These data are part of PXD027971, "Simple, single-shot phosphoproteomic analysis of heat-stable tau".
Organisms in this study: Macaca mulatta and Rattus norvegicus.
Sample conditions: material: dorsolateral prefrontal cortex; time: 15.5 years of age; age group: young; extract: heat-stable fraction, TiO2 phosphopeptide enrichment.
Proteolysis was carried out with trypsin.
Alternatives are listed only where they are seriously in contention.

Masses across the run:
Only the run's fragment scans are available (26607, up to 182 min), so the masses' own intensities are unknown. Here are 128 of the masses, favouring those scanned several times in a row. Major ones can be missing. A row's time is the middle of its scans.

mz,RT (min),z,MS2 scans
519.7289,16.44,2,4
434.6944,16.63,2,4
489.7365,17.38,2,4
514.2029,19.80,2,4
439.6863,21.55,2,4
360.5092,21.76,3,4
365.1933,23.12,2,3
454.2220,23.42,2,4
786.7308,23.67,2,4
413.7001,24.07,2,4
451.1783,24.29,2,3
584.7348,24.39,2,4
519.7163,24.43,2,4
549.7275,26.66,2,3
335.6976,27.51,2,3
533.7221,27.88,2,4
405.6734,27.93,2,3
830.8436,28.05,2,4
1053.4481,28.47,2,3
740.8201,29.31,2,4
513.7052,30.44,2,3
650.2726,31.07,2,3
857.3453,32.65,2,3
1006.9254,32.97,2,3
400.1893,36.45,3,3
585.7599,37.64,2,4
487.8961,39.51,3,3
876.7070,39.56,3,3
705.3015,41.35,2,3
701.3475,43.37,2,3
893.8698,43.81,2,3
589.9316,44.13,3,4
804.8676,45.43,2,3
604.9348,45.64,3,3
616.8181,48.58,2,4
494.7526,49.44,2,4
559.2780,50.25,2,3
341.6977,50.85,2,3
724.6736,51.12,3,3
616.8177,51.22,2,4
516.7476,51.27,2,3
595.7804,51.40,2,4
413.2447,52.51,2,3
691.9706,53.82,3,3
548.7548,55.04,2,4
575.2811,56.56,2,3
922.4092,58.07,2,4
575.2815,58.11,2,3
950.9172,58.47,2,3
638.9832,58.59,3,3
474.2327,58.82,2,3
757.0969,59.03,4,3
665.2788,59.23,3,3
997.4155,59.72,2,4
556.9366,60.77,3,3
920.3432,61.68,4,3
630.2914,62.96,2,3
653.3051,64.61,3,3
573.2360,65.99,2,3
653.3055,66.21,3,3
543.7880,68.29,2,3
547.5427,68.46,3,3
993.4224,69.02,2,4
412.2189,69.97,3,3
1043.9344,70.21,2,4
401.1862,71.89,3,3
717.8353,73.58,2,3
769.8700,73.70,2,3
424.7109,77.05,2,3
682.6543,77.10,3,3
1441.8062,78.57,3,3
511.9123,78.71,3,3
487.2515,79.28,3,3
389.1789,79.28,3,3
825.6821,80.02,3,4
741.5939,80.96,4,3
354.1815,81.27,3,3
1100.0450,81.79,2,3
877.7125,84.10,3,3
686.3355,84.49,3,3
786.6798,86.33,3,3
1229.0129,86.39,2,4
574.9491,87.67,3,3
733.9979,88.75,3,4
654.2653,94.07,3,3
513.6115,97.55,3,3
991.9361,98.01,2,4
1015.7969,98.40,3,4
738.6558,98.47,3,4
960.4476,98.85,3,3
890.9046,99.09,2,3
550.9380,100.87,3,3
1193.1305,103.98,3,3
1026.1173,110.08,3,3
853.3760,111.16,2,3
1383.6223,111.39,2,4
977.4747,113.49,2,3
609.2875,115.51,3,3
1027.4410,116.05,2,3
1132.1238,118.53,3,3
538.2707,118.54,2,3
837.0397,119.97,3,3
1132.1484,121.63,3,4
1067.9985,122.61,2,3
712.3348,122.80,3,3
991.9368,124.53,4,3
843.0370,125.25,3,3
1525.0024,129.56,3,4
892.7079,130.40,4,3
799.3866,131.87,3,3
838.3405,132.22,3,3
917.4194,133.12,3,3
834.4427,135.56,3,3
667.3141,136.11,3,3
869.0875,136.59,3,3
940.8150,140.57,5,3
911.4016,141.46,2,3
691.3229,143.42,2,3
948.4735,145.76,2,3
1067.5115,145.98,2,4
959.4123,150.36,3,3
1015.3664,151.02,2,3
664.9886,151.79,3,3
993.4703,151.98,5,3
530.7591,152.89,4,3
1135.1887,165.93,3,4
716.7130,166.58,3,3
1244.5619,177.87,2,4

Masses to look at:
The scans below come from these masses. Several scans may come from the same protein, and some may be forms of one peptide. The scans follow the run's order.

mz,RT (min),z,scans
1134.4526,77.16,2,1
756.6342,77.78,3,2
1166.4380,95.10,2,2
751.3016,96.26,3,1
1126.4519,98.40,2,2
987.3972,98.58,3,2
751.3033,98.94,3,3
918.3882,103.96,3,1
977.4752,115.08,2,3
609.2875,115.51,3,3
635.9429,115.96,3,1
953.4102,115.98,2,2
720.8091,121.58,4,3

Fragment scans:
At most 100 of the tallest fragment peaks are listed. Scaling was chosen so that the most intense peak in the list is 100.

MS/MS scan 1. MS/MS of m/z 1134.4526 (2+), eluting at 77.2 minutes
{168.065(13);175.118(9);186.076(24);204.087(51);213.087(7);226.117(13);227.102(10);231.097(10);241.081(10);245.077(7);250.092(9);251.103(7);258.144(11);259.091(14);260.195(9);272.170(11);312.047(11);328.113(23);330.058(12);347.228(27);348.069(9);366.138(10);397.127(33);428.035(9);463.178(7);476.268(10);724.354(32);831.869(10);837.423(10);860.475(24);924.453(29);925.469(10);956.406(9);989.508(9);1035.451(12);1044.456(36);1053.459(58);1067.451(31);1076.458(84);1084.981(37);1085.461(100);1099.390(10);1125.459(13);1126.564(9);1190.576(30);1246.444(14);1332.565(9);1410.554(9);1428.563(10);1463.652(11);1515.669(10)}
Proposed peptide: EESYES[+79.9663]SGEHESLTM[+15.9949]ESLK (prob. 60%); alternatively EES[+79.9663]YESSGEHESLTM[+15.9949]ESLK (prob. 30%); alternatively EESYESS[+79.9663]GEHESLTM[+15.9949]ESLK (prob. 5%)
Fragment ions (first sequence):
260.20 → y2 +LK
347.23 → y3 +S
476.27 → y4 +E
724.35 → y6 +TM[+15.9949]
837.42 → y7 +L
924.45 → y8 +S
1190.58 → y10 +HE
1463.65 → y13 +SGE
259.09 → b2 +EE
989.51 → y9-CH4SO
1126.56 → y10-CH4SO
956.41 → y17-H3PO4++
241.08 → b2-H2O
328.11 → b3-H2O
1246.44 → b11-H3PO4
231.10 → a2
1085.46 → parent-H3PO4++
1125.46 → parent-H2O++

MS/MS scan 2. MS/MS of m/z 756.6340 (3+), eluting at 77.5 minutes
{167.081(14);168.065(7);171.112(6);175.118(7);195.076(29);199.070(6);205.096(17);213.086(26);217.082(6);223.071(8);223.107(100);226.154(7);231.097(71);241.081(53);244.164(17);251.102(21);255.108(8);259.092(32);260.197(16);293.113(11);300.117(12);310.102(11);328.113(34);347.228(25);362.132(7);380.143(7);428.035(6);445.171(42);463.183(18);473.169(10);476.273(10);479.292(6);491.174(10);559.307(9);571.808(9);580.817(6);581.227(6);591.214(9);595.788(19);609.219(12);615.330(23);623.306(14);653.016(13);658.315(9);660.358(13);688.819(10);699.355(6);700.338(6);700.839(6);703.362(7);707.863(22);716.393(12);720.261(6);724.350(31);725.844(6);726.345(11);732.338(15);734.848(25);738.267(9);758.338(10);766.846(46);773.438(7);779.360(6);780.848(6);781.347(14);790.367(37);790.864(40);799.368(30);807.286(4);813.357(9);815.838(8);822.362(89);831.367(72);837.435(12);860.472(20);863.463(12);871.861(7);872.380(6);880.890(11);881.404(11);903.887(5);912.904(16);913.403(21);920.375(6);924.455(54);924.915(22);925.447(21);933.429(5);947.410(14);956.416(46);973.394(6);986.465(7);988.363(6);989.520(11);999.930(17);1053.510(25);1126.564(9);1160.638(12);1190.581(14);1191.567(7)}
Proposed peptide: EESYES[+79.9663]SGEHESLTM[+15.9949]ESLK (prob. 95%)
Fragment ions:
260.20 → y2 +LK
347.23 → y3 +S
476.27 → y4 +E
623.31 → y5 +M[+15.9949]
724.35 → y6 +T
837.44 → y7 +L
924.46 → y8 +S
1053.51 → y9 +E
1190.58 → y10 +H
595.79 → y10++
688.82 → y12++ +GE
732.34 → y13++ +S
815.84 → y14++ +S[+79.9663]
259.09 → b2 +EE
559.31 → y5-CH4SO
660.36 → y6-CH4SO
773.44 → y7-CH4SO
860.47 → y8-CH4SO
1126.56 → y10-CH4SO
700.34 → y13-CH4SO++
766.85 → y14-H3PO4++
831.37 → y15-H3PO4++
912.90 → y16-H3PO4++
956.42 → y17-H3PO4++
241.08 → b2-H2O
328.11 → b3-H2O
491.17 → b4-H2O
231.10 → a2
362.13 → internal-ESY-H2O
380.14 → internal-ESY
700.84 → y13-CH4SO++ 13C
913.40 → y16-H3PO4++ 13C

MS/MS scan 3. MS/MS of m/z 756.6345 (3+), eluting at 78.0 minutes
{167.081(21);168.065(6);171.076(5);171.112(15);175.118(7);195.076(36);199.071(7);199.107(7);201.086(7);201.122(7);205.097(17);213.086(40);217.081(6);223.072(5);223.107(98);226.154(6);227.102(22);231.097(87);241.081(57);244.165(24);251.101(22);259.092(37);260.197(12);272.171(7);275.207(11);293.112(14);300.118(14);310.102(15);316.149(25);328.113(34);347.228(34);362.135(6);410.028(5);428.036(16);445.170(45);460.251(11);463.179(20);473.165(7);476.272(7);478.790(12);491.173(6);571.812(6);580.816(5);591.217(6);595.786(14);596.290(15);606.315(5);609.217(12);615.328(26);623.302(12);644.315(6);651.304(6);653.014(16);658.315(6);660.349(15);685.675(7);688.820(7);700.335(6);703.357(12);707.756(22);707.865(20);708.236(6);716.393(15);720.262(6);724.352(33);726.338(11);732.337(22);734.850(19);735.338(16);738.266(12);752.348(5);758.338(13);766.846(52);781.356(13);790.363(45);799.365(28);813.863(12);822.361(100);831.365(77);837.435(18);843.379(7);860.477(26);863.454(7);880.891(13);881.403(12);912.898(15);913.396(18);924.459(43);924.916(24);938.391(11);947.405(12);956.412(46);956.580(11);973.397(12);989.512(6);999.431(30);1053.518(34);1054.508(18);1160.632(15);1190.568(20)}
Same precursor as scan 2. Shared peaks include scan 2's y5, y6, y7, y9, y10, y10++, y12++ and y13++.
Proposed peptide: EESYES[+79.9663]SGEHESLTM[+15.9949]ESLK (prob. 90%); alternatively EESYESS[+79.9663]GEHESLTM[+15.9949]ESLK (prob. 5%)
Fragment ions (first sequence):
260.20 → y2 +LK
347.23 → y3 +S
476.27 → y4 +E
623.30 → y5 +M[+15.9949]
724.35 → y6 +T
837.44 → y7 +L
1053.52 → y9 +ES
1190.57 → y10 +H
595.79 → y10++
688.82 → y12++ +GE
732.34 → y13++ +S
259.09 → b2 +EE
989.51 → y9-CH4SO
651.30 → y11-H2O++
700.34 → y13-CH4SO++
766.85 → y14-H3PO4++
831.37 → y15-H3PO4++
912.90 → y16-H3PO4++
956.41 → y17-H3PO4++
241.08 → b2-H2O
328.11 → b3-H2O
491.17 → b4-H2O
231.10 → a2
596.29 → y10++ 13C
913.40 → y16-H3PO4++ 13C

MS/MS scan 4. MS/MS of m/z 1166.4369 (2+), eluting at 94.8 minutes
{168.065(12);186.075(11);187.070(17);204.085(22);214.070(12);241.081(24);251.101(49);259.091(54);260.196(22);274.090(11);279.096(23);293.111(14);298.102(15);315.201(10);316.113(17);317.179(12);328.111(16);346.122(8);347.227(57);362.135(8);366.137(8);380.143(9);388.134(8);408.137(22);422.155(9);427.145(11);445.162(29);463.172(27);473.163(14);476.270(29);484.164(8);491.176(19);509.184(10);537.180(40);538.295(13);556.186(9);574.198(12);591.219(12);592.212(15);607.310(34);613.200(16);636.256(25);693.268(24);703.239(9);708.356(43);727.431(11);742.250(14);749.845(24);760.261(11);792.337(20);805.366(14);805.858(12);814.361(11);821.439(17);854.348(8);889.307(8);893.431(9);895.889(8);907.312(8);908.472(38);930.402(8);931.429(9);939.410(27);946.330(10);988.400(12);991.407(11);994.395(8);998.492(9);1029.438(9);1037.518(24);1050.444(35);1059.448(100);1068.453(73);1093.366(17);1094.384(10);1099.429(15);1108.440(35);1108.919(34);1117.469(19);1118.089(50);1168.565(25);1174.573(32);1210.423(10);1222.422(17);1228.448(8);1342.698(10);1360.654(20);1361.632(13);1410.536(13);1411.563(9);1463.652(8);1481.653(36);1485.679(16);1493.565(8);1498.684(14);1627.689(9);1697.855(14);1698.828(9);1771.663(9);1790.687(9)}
Compared with scan 3, this peptide measures about 63.98 Da heavier. Shared peaks include scan 3's b2, y2, y3 and y4.
Proposed peptide: EESYES[+79.9663]S[+79.9663]GEHESLTMESLK (prob. 98%)
Fragment ions:
260.20 → y2 +LK
347.23 → y3 +S
476.27 → y4 +E
607.31 → y5 +M
708.36 → y6 +T
821.44 → y7 +L
908.47 → y8 +S
1037.52 → y9 +E
1174.57 → y10 +H
259.09 → b2 +EE
346.12 → b3 +S
509.18 → b4 +Y
1093.37 → b18++
988.40 → y17-H3PO4++
241.08 → b2-H2O
328.11 → b3-H2O
491.18 → b4-H2O
362.14 → internal-TME
380.14 → internal-ESY

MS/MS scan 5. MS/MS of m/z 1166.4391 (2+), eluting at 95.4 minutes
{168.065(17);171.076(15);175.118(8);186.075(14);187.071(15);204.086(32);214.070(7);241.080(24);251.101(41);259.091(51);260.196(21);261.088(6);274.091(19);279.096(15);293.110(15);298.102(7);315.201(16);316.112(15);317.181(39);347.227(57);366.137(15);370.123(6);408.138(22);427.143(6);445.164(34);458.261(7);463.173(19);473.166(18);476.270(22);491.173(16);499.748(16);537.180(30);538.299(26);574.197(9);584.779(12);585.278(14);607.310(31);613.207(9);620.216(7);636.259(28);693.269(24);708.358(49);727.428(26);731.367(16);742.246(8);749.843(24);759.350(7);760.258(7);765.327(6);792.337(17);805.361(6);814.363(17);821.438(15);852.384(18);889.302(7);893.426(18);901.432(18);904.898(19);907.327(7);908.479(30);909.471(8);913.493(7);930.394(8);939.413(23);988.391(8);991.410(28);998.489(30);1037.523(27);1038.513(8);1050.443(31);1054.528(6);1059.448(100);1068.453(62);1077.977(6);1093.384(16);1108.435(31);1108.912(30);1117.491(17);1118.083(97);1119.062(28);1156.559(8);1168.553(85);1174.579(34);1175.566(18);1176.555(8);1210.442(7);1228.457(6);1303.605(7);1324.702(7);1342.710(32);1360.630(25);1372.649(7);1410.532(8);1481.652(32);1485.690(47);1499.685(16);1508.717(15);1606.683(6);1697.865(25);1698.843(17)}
The same precursor as scan 4. A modification may sit on another residue here, which would move the fragments between the two sites. Recurring here: scan 4's y3, y4, y5, y6, y7, y8, y9 and y10.
Proposed peptide: EES[+79.9663]YES[+79.9663]SGEHESLTMESLK (prob. 60%); alternatively EES[+79.9663]YESS[+79.9663]GEHESLTMESLK (prob. 25%); alternatively EESYES[+79.9663]S[+79.9663]GEHESLTMESLK (prob. 15%)
Fragment ions (first sequence):
260.20 → y2 +LK
347.23 → y3 +S
476.27 → y4 +E
607.31 → y5 +M
708.36 → y6 +T
821.44 → y7 +L
908.48 → y8 +S
1037.52 → y9 +E
1174.58 → y10 +H
1303.61 → y11 +E
1360.63 → y12 +G
259.09 → b2 +EE
1093.38 → b18++
458.26 → y4-H2O
1156.56 → y10-H2O
904.90 → y16-H3PO4++
988.39 → y17-H3PO4++
241.08 → b2-H2O
491.17 → b4-H3PO4
620.22 → b5-H3PO4

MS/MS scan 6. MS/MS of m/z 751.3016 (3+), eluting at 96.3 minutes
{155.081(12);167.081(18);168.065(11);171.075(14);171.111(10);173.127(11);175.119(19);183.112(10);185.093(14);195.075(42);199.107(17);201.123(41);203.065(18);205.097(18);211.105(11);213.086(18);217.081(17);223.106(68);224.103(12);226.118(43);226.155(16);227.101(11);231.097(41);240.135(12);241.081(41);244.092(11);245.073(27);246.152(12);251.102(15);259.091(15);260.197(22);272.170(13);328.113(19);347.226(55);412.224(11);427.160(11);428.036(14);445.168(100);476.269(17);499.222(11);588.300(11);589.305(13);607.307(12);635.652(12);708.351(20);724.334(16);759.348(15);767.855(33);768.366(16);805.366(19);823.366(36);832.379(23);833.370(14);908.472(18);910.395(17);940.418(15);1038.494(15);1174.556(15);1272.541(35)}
Proposed peptide: EES[+79.9663]YESSGEHESLTMESLK (prob. 45%); alternatively EESY[+79.9663]ESSGEHESLTMESLK (prob. 35%); alternatively EESYES[+79.9663]SGEHESLTMESLK (prob. 15%)
Fragment ions (first sequence):
260.20 → y2 +LK
347.23 → y3 +S
476.27 → y4 +E
607.31 → y5 +M
708.35 → y6 +T
908.47 → y8 +SL
1174.56 → y10 +HE
724.33 → y13++ +SGE
767.86 → y14++ +S
832.38 → y15++ +E
259.09 → b2 +EE
589.31 → y5-H2O
759.35 → y14-NH3++
823.37 → y15-H2O++
241.08 → b2-H2O
328.11 → b3-H3PO4
231.10 → a2

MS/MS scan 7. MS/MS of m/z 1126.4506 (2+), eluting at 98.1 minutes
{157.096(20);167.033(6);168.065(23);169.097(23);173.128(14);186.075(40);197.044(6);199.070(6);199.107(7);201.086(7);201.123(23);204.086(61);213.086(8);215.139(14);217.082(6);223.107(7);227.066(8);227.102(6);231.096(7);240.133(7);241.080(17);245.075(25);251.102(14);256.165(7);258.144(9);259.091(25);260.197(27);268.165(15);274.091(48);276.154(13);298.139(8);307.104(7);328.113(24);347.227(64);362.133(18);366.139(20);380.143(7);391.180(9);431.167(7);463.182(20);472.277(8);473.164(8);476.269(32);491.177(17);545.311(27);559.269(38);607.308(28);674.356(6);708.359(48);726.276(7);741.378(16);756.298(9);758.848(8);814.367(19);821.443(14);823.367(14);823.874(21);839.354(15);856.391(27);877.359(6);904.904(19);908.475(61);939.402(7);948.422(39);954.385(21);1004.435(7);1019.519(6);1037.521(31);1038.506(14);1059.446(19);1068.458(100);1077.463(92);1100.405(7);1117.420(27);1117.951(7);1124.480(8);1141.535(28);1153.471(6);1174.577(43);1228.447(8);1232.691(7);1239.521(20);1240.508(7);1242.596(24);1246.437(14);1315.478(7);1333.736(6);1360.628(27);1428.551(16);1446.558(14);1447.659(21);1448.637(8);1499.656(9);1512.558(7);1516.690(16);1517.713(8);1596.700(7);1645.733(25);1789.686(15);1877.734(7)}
Compared with scan 4, the neutral mass is about 79.97 Da lighter. Shared peaks include scan 4's y3, y4, y5, y6, y7, y8, y9 and y10.
Proposed peptide: EESYES[+79.9663]SGEHESLTMESLK (prob. 95%)
Fragment ions:
260.20 → y2 +LK
347.23 → y3 +S
476.27 → y4 +E
607.31 → y5 +M
708.36 → y6 +T
821.44 → y7 +L
908.48 → y8 +S
1037.52 → y9 +E
1174.58 → y10 +H
1360.63 → y12 +GE
1447.66 → y13 +S
259.09 → b2 +EE
1019.52 → y9-H2O
1516.69 → y14-H3PO4
758.85 → y14-H3PO4++
1645.73 → y15-H3PO4
823.37 → y15-H3PO4++
904.90 → y16-H3PO4++
948.42 → y17-H3PO4++
241.08 → b2-H2O
328.11 → b3-H2O
491.18 → b4-H2O
1117.42 → b10-H3PO4
1246.44 → b11-H3PO4
1446.56 → b13-H3PO4
231.10 → a2
1077.46 → parent-H3PO4++
1117.95 → parent-NH3++
173.13 → internal-SL-CO
199.07 → internal-ES-H2O
201.12 → internal-SL
215.14 → internal-LT
217.08 → internal-ES
223.11 → internal-SY-CO
251.10 → internal-SY
362.13 → internal-ESY-H2O
380.14 → internal-ESY
823.87 → y15-H3PO4++ 13C

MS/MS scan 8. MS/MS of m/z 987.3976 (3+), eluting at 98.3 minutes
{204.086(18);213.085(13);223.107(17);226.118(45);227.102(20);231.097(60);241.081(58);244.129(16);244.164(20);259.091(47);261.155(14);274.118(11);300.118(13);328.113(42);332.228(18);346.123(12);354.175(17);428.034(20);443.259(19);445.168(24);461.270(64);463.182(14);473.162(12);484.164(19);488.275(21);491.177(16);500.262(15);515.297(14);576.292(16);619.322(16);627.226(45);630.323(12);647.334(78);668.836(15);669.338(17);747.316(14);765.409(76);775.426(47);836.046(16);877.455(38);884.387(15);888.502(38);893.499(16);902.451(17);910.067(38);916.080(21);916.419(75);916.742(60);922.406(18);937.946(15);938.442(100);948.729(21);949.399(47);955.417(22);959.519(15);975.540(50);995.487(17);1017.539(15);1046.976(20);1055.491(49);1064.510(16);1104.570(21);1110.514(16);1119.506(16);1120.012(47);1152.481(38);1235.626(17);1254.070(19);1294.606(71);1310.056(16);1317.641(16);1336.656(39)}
Compared with scan 4, this peptide measures about 628.31 Da heavier. Shared peaks include scan 4's b2 and b3. Moved by the same mass: that scan's y2 to 888.50 (y8 here), y3 to 975.54 (y9 here), y4 to 1104.57 (y10 here), y5 to 1235.63 (y11 here), y6 to 1336.66 (y12 here).
Proposed peptide: EESYES[+79.9663]S[+79.9663]GEHESLTMESLKADEGKK (prob. 55%); alternatively EESYES[+79.9663]SGEHES[+79.9663]LTMESLKADEGKK (prob. 20%); alternatively EESYESS[+79.9663]GEHES[+79.9663]LTMESLKADEGKK (prob. 15%)
Fragment ions (first sequence):
332.23 → y3 +GKK
461.27 → y4 +E
576.29 → y5 +D
647.33 → y6 +A
775.43 → y7 +K
888.50 → y8 +L
975.54 → y9 +S
488.28 → y9++
1104.57 → y10 +E
1235.63 → y11 +M
1336.66 → y12 +T
668.84 → y12++
259.09 → b2 +EE
346.12 → b3 +S
443.26 → y4-H2O
241.08 → b2-H2O
328.11 → b3-H2O
491.18 → b4-H2O
231.10 → a2
669.34 → y12++ 13C

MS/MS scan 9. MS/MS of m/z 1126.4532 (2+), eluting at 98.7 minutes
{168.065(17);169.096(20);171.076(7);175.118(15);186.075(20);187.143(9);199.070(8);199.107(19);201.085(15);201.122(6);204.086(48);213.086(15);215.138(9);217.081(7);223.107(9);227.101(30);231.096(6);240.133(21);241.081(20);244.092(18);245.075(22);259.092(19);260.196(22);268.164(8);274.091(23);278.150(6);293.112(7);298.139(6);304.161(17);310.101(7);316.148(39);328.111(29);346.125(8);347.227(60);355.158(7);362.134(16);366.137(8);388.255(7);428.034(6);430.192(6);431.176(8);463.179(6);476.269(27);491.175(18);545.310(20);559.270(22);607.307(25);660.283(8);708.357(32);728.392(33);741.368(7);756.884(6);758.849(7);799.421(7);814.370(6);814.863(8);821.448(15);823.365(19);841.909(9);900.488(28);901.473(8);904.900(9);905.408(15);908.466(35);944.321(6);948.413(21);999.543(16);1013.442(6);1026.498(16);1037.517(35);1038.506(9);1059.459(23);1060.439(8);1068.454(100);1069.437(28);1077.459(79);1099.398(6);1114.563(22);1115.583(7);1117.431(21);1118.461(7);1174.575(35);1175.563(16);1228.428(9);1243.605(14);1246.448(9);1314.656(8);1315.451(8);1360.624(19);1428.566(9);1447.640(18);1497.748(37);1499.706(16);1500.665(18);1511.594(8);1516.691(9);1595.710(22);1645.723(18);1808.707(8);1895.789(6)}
Same precursor as scan 7. Recurring here: that scan's y4, y5, y6, y7, y8, y9, y10 and y12.
Proposed peptide: EESYES[+79.9663]SGEHESLTMESLK (prob. 60%); alternatively EESYESS[+79.9663]GEHESLTMESLK (prob. 40%)
Fragment ions (first sequence):
260.20 → y2 +LK
347.23 → y3 +S
476.27 → y4 +E
607.31 → y5 +M
708.36 → y6 +T
821.45 → y7 +L
908.47 → y8 +S
1037.52 → y9 +E
1174.58 → y10 +H
1360.62 → y12 +GE
259.09 → b2 +EE
346.13 → b3 +S
1516.69 → y14-H3PO4
758.85 → y14-H3PO4++
1645.72 → y15-H3PO4
823.37 → y15-H3PO4++
904.90 → y16-H3PO4++
948.41 → y17-H3PO4++
241.08 → b2-H2O
328.11 → b3-H2O
491.18 → b4-H2O
1246.45 → b11-H3PO4
944.32 → b16-H2O++
231.10 → a2
1077.46 → parent-H3PO4++
1117.43 → parent-H2O++
362.13 → internal-TME
905.41 → y16-H3PO4++ 13C

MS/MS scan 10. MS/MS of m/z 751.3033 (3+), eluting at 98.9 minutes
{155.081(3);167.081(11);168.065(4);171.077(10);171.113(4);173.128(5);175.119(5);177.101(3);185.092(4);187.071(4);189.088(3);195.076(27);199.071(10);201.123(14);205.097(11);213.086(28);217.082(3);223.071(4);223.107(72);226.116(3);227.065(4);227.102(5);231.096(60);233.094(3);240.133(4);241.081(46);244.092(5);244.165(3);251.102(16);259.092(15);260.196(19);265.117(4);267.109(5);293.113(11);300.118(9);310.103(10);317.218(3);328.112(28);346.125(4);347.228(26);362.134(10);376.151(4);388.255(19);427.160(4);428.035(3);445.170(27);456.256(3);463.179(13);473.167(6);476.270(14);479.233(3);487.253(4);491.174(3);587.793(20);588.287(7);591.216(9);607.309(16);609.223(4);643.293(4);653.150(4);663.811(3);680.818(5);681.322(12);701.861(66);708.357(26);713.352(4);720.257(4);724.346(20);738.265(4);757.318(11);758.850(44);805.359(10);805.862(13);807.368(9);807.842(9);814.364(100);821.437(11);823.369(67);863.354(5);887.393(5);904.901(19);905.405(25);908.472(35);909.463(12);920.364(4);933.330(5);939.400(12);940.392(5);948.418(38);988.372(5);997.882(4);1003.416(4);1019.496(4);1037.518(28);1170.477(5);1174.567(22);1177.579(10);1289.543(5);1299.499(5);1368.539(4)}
Same neutral mass as scan 7, at another charge. Recurring here: scan 7's y3, y4, y5, y6, y7, y8, y9 and y10.
Proposed peptide: EESYES[+79.9663]SGEHESLTMESLK (prob. 90%); alternatively EESYESS[+79.9663]GEHESLTMESLK (prob. 5%)
Fragment ions (first sequence):
260.20 → y2 +LK
347.23 → y3 +S
476.27 → y4 +E
607.31 → y5 +M
708.36 → y6 +T
821.44 → y7 +L
908.47 → y8 +S
1037.52 → y9 +E
1174.57 → y10 +H
587.79 → y10++
680.82 → y12++ +GE
724.35 → y13++ +S
807.84 → y14++ +S[+79.9663]
259.09 → b2 +EE
346.13 → b3 +S
1019.50 → y9-H2O
758.85 → y14-H3PO4++
823.37 → y15-H3PO4++
863.35 → y15-H2O++
904.90 → y16-H3PO4++
948.42 → y17-H3PO4++
241.08 → b2-H2O
328.11 → b3-H2O
491.17 → b4-H2O
231.10 → a2
173.13 → internal-SL-CO
187.07 → internal-GE
189.09 → internal-ES-CO
199.07 → internal-ES-H2O
201.12 → internal-SL
217.08 → internal-ES
223.11 → internal-SY-CO
233.09 → internal-TM
251.10 → internal-SY
265.12 → internal-YE-CO
267.11 → internal-EH
293.11 → internal-YE
362.13 → internal-TME
905.41 → y16-H3PO4++ 13C

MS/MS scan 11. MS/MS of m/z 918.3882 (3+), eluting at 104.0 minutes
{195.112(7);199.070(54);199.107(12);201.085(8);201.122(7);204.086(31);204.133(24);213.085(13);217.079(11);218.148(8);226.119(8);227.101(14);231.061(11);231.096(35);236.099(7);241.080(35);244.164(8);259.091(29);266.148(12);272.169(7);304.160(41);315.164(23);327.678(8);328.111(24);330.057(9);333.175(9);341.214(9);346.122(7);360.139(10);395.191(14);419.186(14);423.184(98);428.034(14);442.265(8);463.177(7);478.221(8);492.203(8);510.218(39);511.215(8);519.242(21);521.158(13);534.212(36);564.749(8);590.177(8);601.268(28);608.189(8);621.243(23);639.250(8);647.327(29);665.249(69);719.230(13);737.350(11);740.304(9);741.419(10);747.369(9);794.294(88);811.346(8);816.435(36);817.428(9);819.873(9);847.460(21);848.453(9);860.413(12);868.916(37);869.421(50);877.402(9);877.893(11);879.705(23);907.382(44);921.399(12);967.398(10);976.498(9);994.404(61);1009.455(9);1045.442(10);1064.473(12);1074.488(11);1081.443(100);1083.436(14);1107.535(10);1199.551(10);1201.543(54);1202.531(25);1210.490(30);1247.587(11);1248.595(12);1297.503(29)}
Proposed peptide: EESYESSGEHESLT[+79.9663]MESLKADEGK via the M+1 peak (prob. 30%); alternatively EESYESSGEHES[+79.9663]LTMESLKADEGK via the M+1 peak (prob. 25%); alternatively EESYES[+79.9663]SGEHESLTMESLKADEGK via the M+1 peak (prob. 15%); alternatively EESY[+79.9663]ESSGEHESLTMESLKADEGK via the M+1 peak (prob. 10%); alternatively other (prob. 20%)
Fragment ions (first sequence):
204.13 → y2 +GK
333.18 → y3 +E
519.24 → y5 +AD
647.33 → y6 +K
847.46 → y8 +SL
976.50 → y9 +E
1107.54 → y10 +M
877.89 → y15++
259.09 → b2 +EE
346.12 → b3 +S
1210.49 → b21++
315.16 → y3-H2O
241.08 → b2-H2O
328.11 → b3-H2O
794.29 → b7-H2O
231.10 → a2

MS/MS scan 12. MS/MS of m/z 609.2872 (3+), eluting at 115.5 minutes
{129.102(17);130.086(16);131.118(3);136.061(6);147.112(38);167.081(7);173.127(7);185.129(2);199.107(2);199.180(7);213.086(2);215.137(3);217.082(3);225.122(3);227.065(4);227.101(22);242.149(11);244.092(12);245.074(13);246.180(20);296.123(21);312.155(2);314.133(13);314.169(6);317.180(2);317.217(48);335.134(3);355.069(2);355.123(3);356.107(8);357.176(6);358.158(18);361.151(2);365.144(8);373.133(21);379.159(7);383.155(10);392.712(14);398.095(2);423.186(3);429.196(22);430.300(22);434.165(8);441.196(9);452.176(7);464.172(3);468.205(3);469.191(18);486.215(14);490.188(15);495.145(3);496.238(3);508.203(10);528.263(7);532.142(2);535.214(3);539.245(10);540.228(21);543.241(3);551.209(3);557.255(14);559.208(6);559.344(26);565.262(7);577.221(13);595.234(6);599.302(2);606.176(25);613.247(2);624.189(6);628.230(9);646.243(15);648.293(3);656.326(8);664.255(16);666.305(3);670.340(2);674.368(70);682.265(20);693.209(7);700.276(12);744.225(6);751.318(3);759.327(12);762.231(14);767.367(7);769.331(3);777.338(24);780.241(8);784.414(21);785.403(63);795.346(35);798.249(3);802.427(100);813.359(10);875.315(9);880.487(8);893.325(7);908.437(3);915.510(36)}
Proposed peptide: ETS[+79.9663]PESSLIQDEIAVK (prob. 80%); alternatively ET[+79.9663]SPESSLIQDEIAVK (prob. 20%)
Fragment ions (first sequence):
147.11 → y1 +K
246.18 → y2 +V
317.22 → y3 +A
430.30 → y4 +I
559.34 → y5 +E
674.37 → y6 +D
802.43 → y7 +Q
915.51 → y8 +I
398.10 → b3 +ETS[+79.9663]
495.15 → b4 +P
624.19 → b5 +E
798.25 → b7 +SS
129.10 → y1-H2O
130.09 → y1-NH3
784.41 → y7-H2O
785.40 → y7-NH3
392.71 → y7-H2O++
213.09 → b2-H2O
606.18 → b5-H2O
613.25 → b6-H3PO4
693.21 → b6-H2O
700.28 → b7-H3PO4
780.24 → b7-H2O
813.36 → b8-H3PO4
893.33 → b8-H2O
185.13 → internal-IA
199.11 → internal-PE-CO
217.08 → internal-ES
227.07 → internal-DE-H2O
227.10 → internal-PE
242.15 → internal-IQ
244.09 → internal-QD
245.07 → internal-DE
296.12 → internal-PES-H2O
314.13 → internal-PES
314.17 → internal-EIA
355.12 → internal-QDE-H2O
357.18 → internal-IQD
358.16 → internal-DEI
373.13 → internal-QDE
429.20 → internal-DEIA
486.22 → internal-IQDE

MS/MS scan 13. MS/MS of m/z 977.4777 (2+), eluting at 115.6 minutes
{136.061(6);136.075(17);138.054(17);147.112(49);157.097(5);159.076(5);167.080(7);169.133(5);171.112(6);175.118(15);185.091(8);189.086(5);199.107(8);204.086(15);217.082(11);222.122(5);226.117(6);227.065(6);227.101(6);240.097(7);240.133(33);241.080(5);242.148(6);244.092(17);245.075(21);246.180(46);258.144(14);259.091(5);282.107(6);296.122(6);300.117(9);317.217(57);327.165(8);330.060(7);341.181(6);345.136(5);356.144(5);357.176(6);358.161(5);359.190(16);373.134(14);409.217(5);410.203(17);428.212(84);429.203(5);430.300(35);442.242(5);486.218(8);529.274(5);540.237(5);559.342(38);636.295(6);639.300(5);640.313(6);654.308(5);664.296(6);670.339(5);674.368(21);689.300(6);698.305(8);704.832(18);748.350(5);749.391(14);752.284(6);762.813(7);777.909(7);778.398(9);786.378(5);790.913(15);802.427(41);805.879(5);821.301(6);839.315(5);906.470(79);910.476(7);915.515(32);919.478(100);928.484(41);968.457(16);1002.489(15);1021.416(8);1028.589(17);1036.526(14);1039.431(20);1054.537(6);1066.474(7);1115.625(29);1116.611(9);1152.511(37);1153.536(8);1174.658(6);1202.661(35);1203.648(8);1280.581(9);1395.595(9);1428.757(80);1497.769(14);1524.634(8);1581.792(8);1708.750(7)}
Proposed peptide: KETS[+79.9663]PESSLIQDEIAVK (prob. 99%)
Fragment ions:
147.11 → y1 +K
246.18 → y2 +V
317.22 → y3 +A
430.30 → y4 +I
559.34 → y5 +E
674.37 → y6 +D
802.43 → y7 +Q
915.52 → y8 +I
1028.59 → y9 +L
1115.63 → y10 +S
1202.66 → y11 +S
1428.76 → y13 +PE
258.14 → b2 +KE
359.19 → b3 +T
752.28 → b6 +S[+79.9663]PE
839.32 → b7 +S
1039.43 → b9 +SL
1152.51 → b10 +I
1280.58 → b11 +Q
1395.60 → b12 +D
698.31 → b12++
1524.63 → b13 +E
1708.75 → b15 +IA
1497.77 → y14-H3PO4
749.39 → y14-H3PO4++
240.13 → b2-H2O
341.18 → b3-H2O
428.21 → b4-H3PO4
654.31 → b6-H3PO4
821.30 → b7-H2O
1021.42 → b9-H2O
1054.54 → b10-H3PO4
689.30 → b12-H2O++
928.48 → parent-H3PO4++
968.46 → parent-H2O++
171.11 → internal-AV
189.09 → internal-ES-CO
199.11 → internal-PE-CO
217.08 → internal-ES
227.07 → internal-DE-H2O
227.10 → internal-PE
242.15 → internal-IQ
244.09 → internal-QD
245.08 → internal-DE
357.18 → internal-IQD
358.16 → internal-DEI
373.13 → internal-QDE
486.22 → internal-IQDE

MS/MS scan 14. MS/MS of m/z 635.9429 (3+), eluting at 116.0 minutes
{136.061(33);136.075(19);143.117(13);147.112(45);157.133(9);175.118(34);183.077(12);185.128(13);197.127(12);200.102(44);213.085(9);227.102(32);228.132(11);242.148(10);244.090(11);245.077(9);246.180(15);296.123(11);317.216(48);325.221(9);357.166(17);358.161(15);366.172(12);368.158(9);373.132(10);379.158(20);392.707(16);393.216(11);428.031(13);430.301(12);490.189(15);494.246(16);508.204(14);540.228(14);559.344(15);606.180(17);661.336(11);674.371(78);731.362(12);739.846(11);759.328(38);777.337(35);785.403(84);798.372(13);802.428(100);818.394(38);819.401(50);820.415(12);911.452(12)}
Proposed peptide: ETS[+79.9663]PESS[+79.9663]LIQDEIAVK (prob. 35%); alternatively ET[+79.9663]S[+79.9663]PESSLIQDEIAVK (prob. 25%); alternatively ETS[+79.9663]PES[+79.9663]SLIQDEIAVK (prob. 15%); alternatively ET[+79.9663]SPESS[+79.9663]LIQDEIAVK (prob. 5%); alternatively other (prob. 20%)
Fragment ions (first sequence):
147.11 → y1 +K
246.18 → y2 +V
317.22 → y3 +A
430.30 → y4 +I
559.34 → y5 +E
674.37 → y6 +D
802.43 → y7 +Q
785.40 → y7-NH3
213.09 → b2-H2O
606.18 → b5-H2O
358.16 → internal-DEI
373.13 → internal-QDE

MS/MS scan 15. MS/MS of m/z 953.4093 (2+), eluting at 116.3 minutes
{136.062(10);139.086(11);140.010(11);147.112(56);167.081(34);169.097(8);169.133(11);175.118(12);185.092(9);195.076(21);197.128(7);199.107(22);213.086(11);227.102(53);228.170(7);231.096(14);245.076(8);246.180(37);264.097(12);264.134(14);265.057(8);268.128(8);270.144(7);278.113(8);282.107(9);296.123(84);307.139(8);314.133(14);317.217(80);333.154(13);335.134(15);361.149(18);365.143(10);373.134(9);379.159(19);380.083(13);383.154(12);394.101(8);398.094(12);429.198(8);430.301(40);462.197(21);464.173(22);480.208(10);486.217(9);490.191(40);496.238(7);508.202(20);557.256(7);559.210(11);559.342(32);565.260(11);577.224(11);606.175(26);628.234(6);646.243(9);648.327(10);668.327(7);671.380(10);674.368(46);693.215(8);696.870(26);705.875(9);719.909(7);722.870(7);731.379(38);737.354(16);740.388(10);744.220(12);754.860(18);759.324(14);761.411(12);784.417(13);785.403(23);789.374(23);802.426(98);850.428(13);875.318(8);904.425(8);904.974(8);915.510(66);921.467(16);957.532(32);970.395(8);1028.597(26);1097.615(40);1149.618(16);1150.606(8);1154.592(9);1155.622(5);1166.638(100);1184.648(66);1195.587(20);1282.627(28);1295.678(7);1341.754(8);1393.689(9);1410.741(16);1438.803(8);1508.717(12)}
Compared with scan 13, this peptide measures about 48.14 Da lighter. The peaks in common include that scan's y2, y3, y4, y5, y6, y7, y8 and y9.
Proposed peptide: ETS[+79.9663]PESS[+79.9663]LIQDEIAVK (prob. 98%)
Fragment ions:
147.11 → y1 +K
246.18 → y2 +V
317.22 → y3 +A
430.30 → y4 +I
559.34 → y5 +E
674.37 → y6 +D
802.43 → y7 +Q
915.51 → y8 +I
1028.60 → y9 +L
1195.59 → y10 +S[+79.9663]
1282.63 → y11 +S
1508.72 → y13 +PE
754.86 → y13++
231.10 → b2 +ET
398.09 → b3 +S[+79.9663]
228.17 → y2-H2O
784.42 → y7-H2O
785.40 → y7-NH3
1097.62 → y10-H3PO4
1184.65 → y11-H3PO4
1410.74 → y13-H3PO4
705.88 → y13-H3PO4++
789.37 → y14-H3PO4++
213.09 → b2-H2O
380.08 → b3-H2O
606.18 → b5-H2O
693.22 → b6-H2O
904.43 → parent-H3PO4++
199.11 → internal-PE-CO
227.10 → internal-PE
245.08 → internal-DE
265.06 → internal-S[+79.9663]P
296.12 → internal-PES-H2O
314.13 → internal-PES
373.13 → internal-QDE
394.10 → internal-S[+79.9663]PE
429.20 → internal-DEIA
486.22 → internal-IQDE

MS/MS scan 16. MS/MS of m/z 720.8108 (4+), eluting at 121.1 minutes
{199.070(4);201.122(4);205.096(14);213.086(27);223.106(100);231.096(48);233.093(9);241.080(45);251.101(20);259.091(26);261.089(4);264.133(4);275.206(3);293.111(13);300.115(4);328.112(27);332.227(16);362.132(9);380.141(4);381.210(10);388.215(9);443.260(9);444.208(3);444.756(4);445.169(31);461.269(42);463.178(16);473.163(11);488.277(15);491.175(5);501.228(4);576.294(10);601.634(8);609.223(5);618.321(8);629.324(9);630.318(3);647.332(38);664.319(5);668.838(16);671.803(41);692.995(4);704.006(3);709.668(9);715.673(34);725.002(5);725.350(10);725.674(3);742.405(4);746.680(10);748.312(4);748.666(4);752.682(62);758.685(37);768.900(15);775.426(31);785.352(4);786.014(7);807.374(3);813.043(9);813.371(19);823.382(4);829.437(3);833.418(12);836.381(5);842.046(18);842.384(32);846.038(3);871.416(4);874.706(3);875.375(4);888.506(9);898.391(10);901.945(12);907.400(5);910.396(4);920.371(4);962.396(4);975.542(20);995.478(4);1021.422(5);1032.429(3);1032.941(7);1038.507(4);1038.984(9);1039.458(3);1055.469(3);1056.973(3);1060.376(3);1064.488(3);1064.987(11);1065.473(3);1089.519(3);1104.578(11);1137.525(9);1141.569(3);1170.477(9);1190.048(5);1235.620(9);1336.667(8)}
Relative to scan 10, this peptide measures about 628.33 Da heavier. Recurring here: that scan's b2. Shifted by that mass: scan 10's y2 to 888.51 (y8 here), y3 to 975.54 (y9 here), y4 to 1104.58 (y10 here), y5 to 1235.62 (y11 here), y6 to 1336.67 (y12 here).
Proposed peptide: EESYES[+79.9663]SGEHESLTMESLKADEGKK (prob. 60%); alternatively EESYESS[+79.9663]GEHESLTMESLKADEGKK (prob. 25%); alternatively EES[+79.9663]YESSGEHESLTMESLKADEGKK (prob. 10%)
Fragment ions (first sequence):
275.21 → y2 +KK
332.23 → y3 +G
461.27 → y4 +E
576.29 → y5 +D
647.33 → y6 +A
775.43 → y7 +K
388.22 → y7++
888.51 → y8 +L
444.76 → y8++
975.54 → y9 +S
488.28 → y9++
1104.58 → y10 +E
1235.62 → y11 +M
618.32 → y11++
1336.67 → y12 +T
668.84 → y12++
768.90 → y14++ +SL
833.42 → y15++ +E
901.95 → y16++ +H
601.63 → y16+++
1038.51 → y19++ +SGE
874.71 → y23+++
259.09 → b2 +EE
443.26 → y4-H2O
629.32 → y6-H2O
1137.53 → y21-H3PO4++
241.08 → b2-H2O
328.11 → b3-H2O
491.18 → b4-H2O
231.10 → a2
362.13 → internal-ESY-H2O
380.14 → internal-ESY
444.21 → internal-KADE

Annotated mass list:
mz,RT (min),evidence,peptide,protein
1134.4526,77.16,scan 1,EESYES[+79.9663]SGEHESLTM[+15.9949]ESLK (site uncertain),Microtubule-associated protein (G7N8T0)
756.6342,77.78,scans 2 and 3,EESYES[+79.9663]SGEHESLTM[+15.9949]ESLK,Microtubule-associated protein (G7N8T0)
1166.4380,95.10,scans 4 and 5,EESYES[+79.9663]S[+79.9663]GEHESLTMESLK,Microtubule-associated protein (G7N8T0)
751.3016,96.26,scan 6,EES[+79.9663]YESSGEHESLTMESLK (site uncertain),Microtubule-associated protein (G7N8T0)
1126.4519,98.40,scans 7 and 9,EESYES[+79.9663]SGEHESLTMESLK,Microtubule-associated protein (G7N8T0)
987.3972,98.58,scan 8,EESYES[+79.9663]S[+79.9663]GEHESLTMESLKADEGKK (site uncertain),Microtubule-associated protein (G7N8T0)
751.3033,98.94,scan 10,EESYES[+79.9663]SGEHESLTMESLK (site uncertain),Microtubule-associated protein (G7N8T0)
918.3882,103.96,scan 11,EESYESSGEHESLT[+79.9663]MESLKADEGK via the M+1 peak (only a guess),"Microtubule-associated protein (G7N8T0), if the peptide is right"
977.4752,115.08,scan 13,KETS[+79.9663]PESSLIQDEIAVK,Microtubule-associated protein (G7N8T0)
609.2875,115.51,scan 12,ETS[+79.9663]PESSLIQDEIAVK (site uncertain),Microtubule-associated protein (G7N8T0)
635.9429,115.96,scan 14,ETS[+79.9663]PESS[+79.9663]LIQDEIAVK (site uncertain),Microtubule-associated protein (G7N8T0)
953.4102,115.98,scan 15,ETS[+79.9663]PESS[+79.9663]LIQDEIAVK,Microtubule-associated protein (G7N8T0)
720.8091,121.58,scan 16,EESYES[+79.9663]SGEHESLTMESLKADEGKK (site uncertain),Microtubule-associated protein (G7N8T0)

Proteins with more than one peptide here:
- Scans 1, 2, 3, 4, 5, 6, 7, 8, 9, 10, 12, 13, 14, 15 and 16: 4 peptides of Microtubule-associated protein (EGK_04746, G7N8T0). These scans cover residues 1128-1168 of its 1827 residues. Scan 11 may belong here too.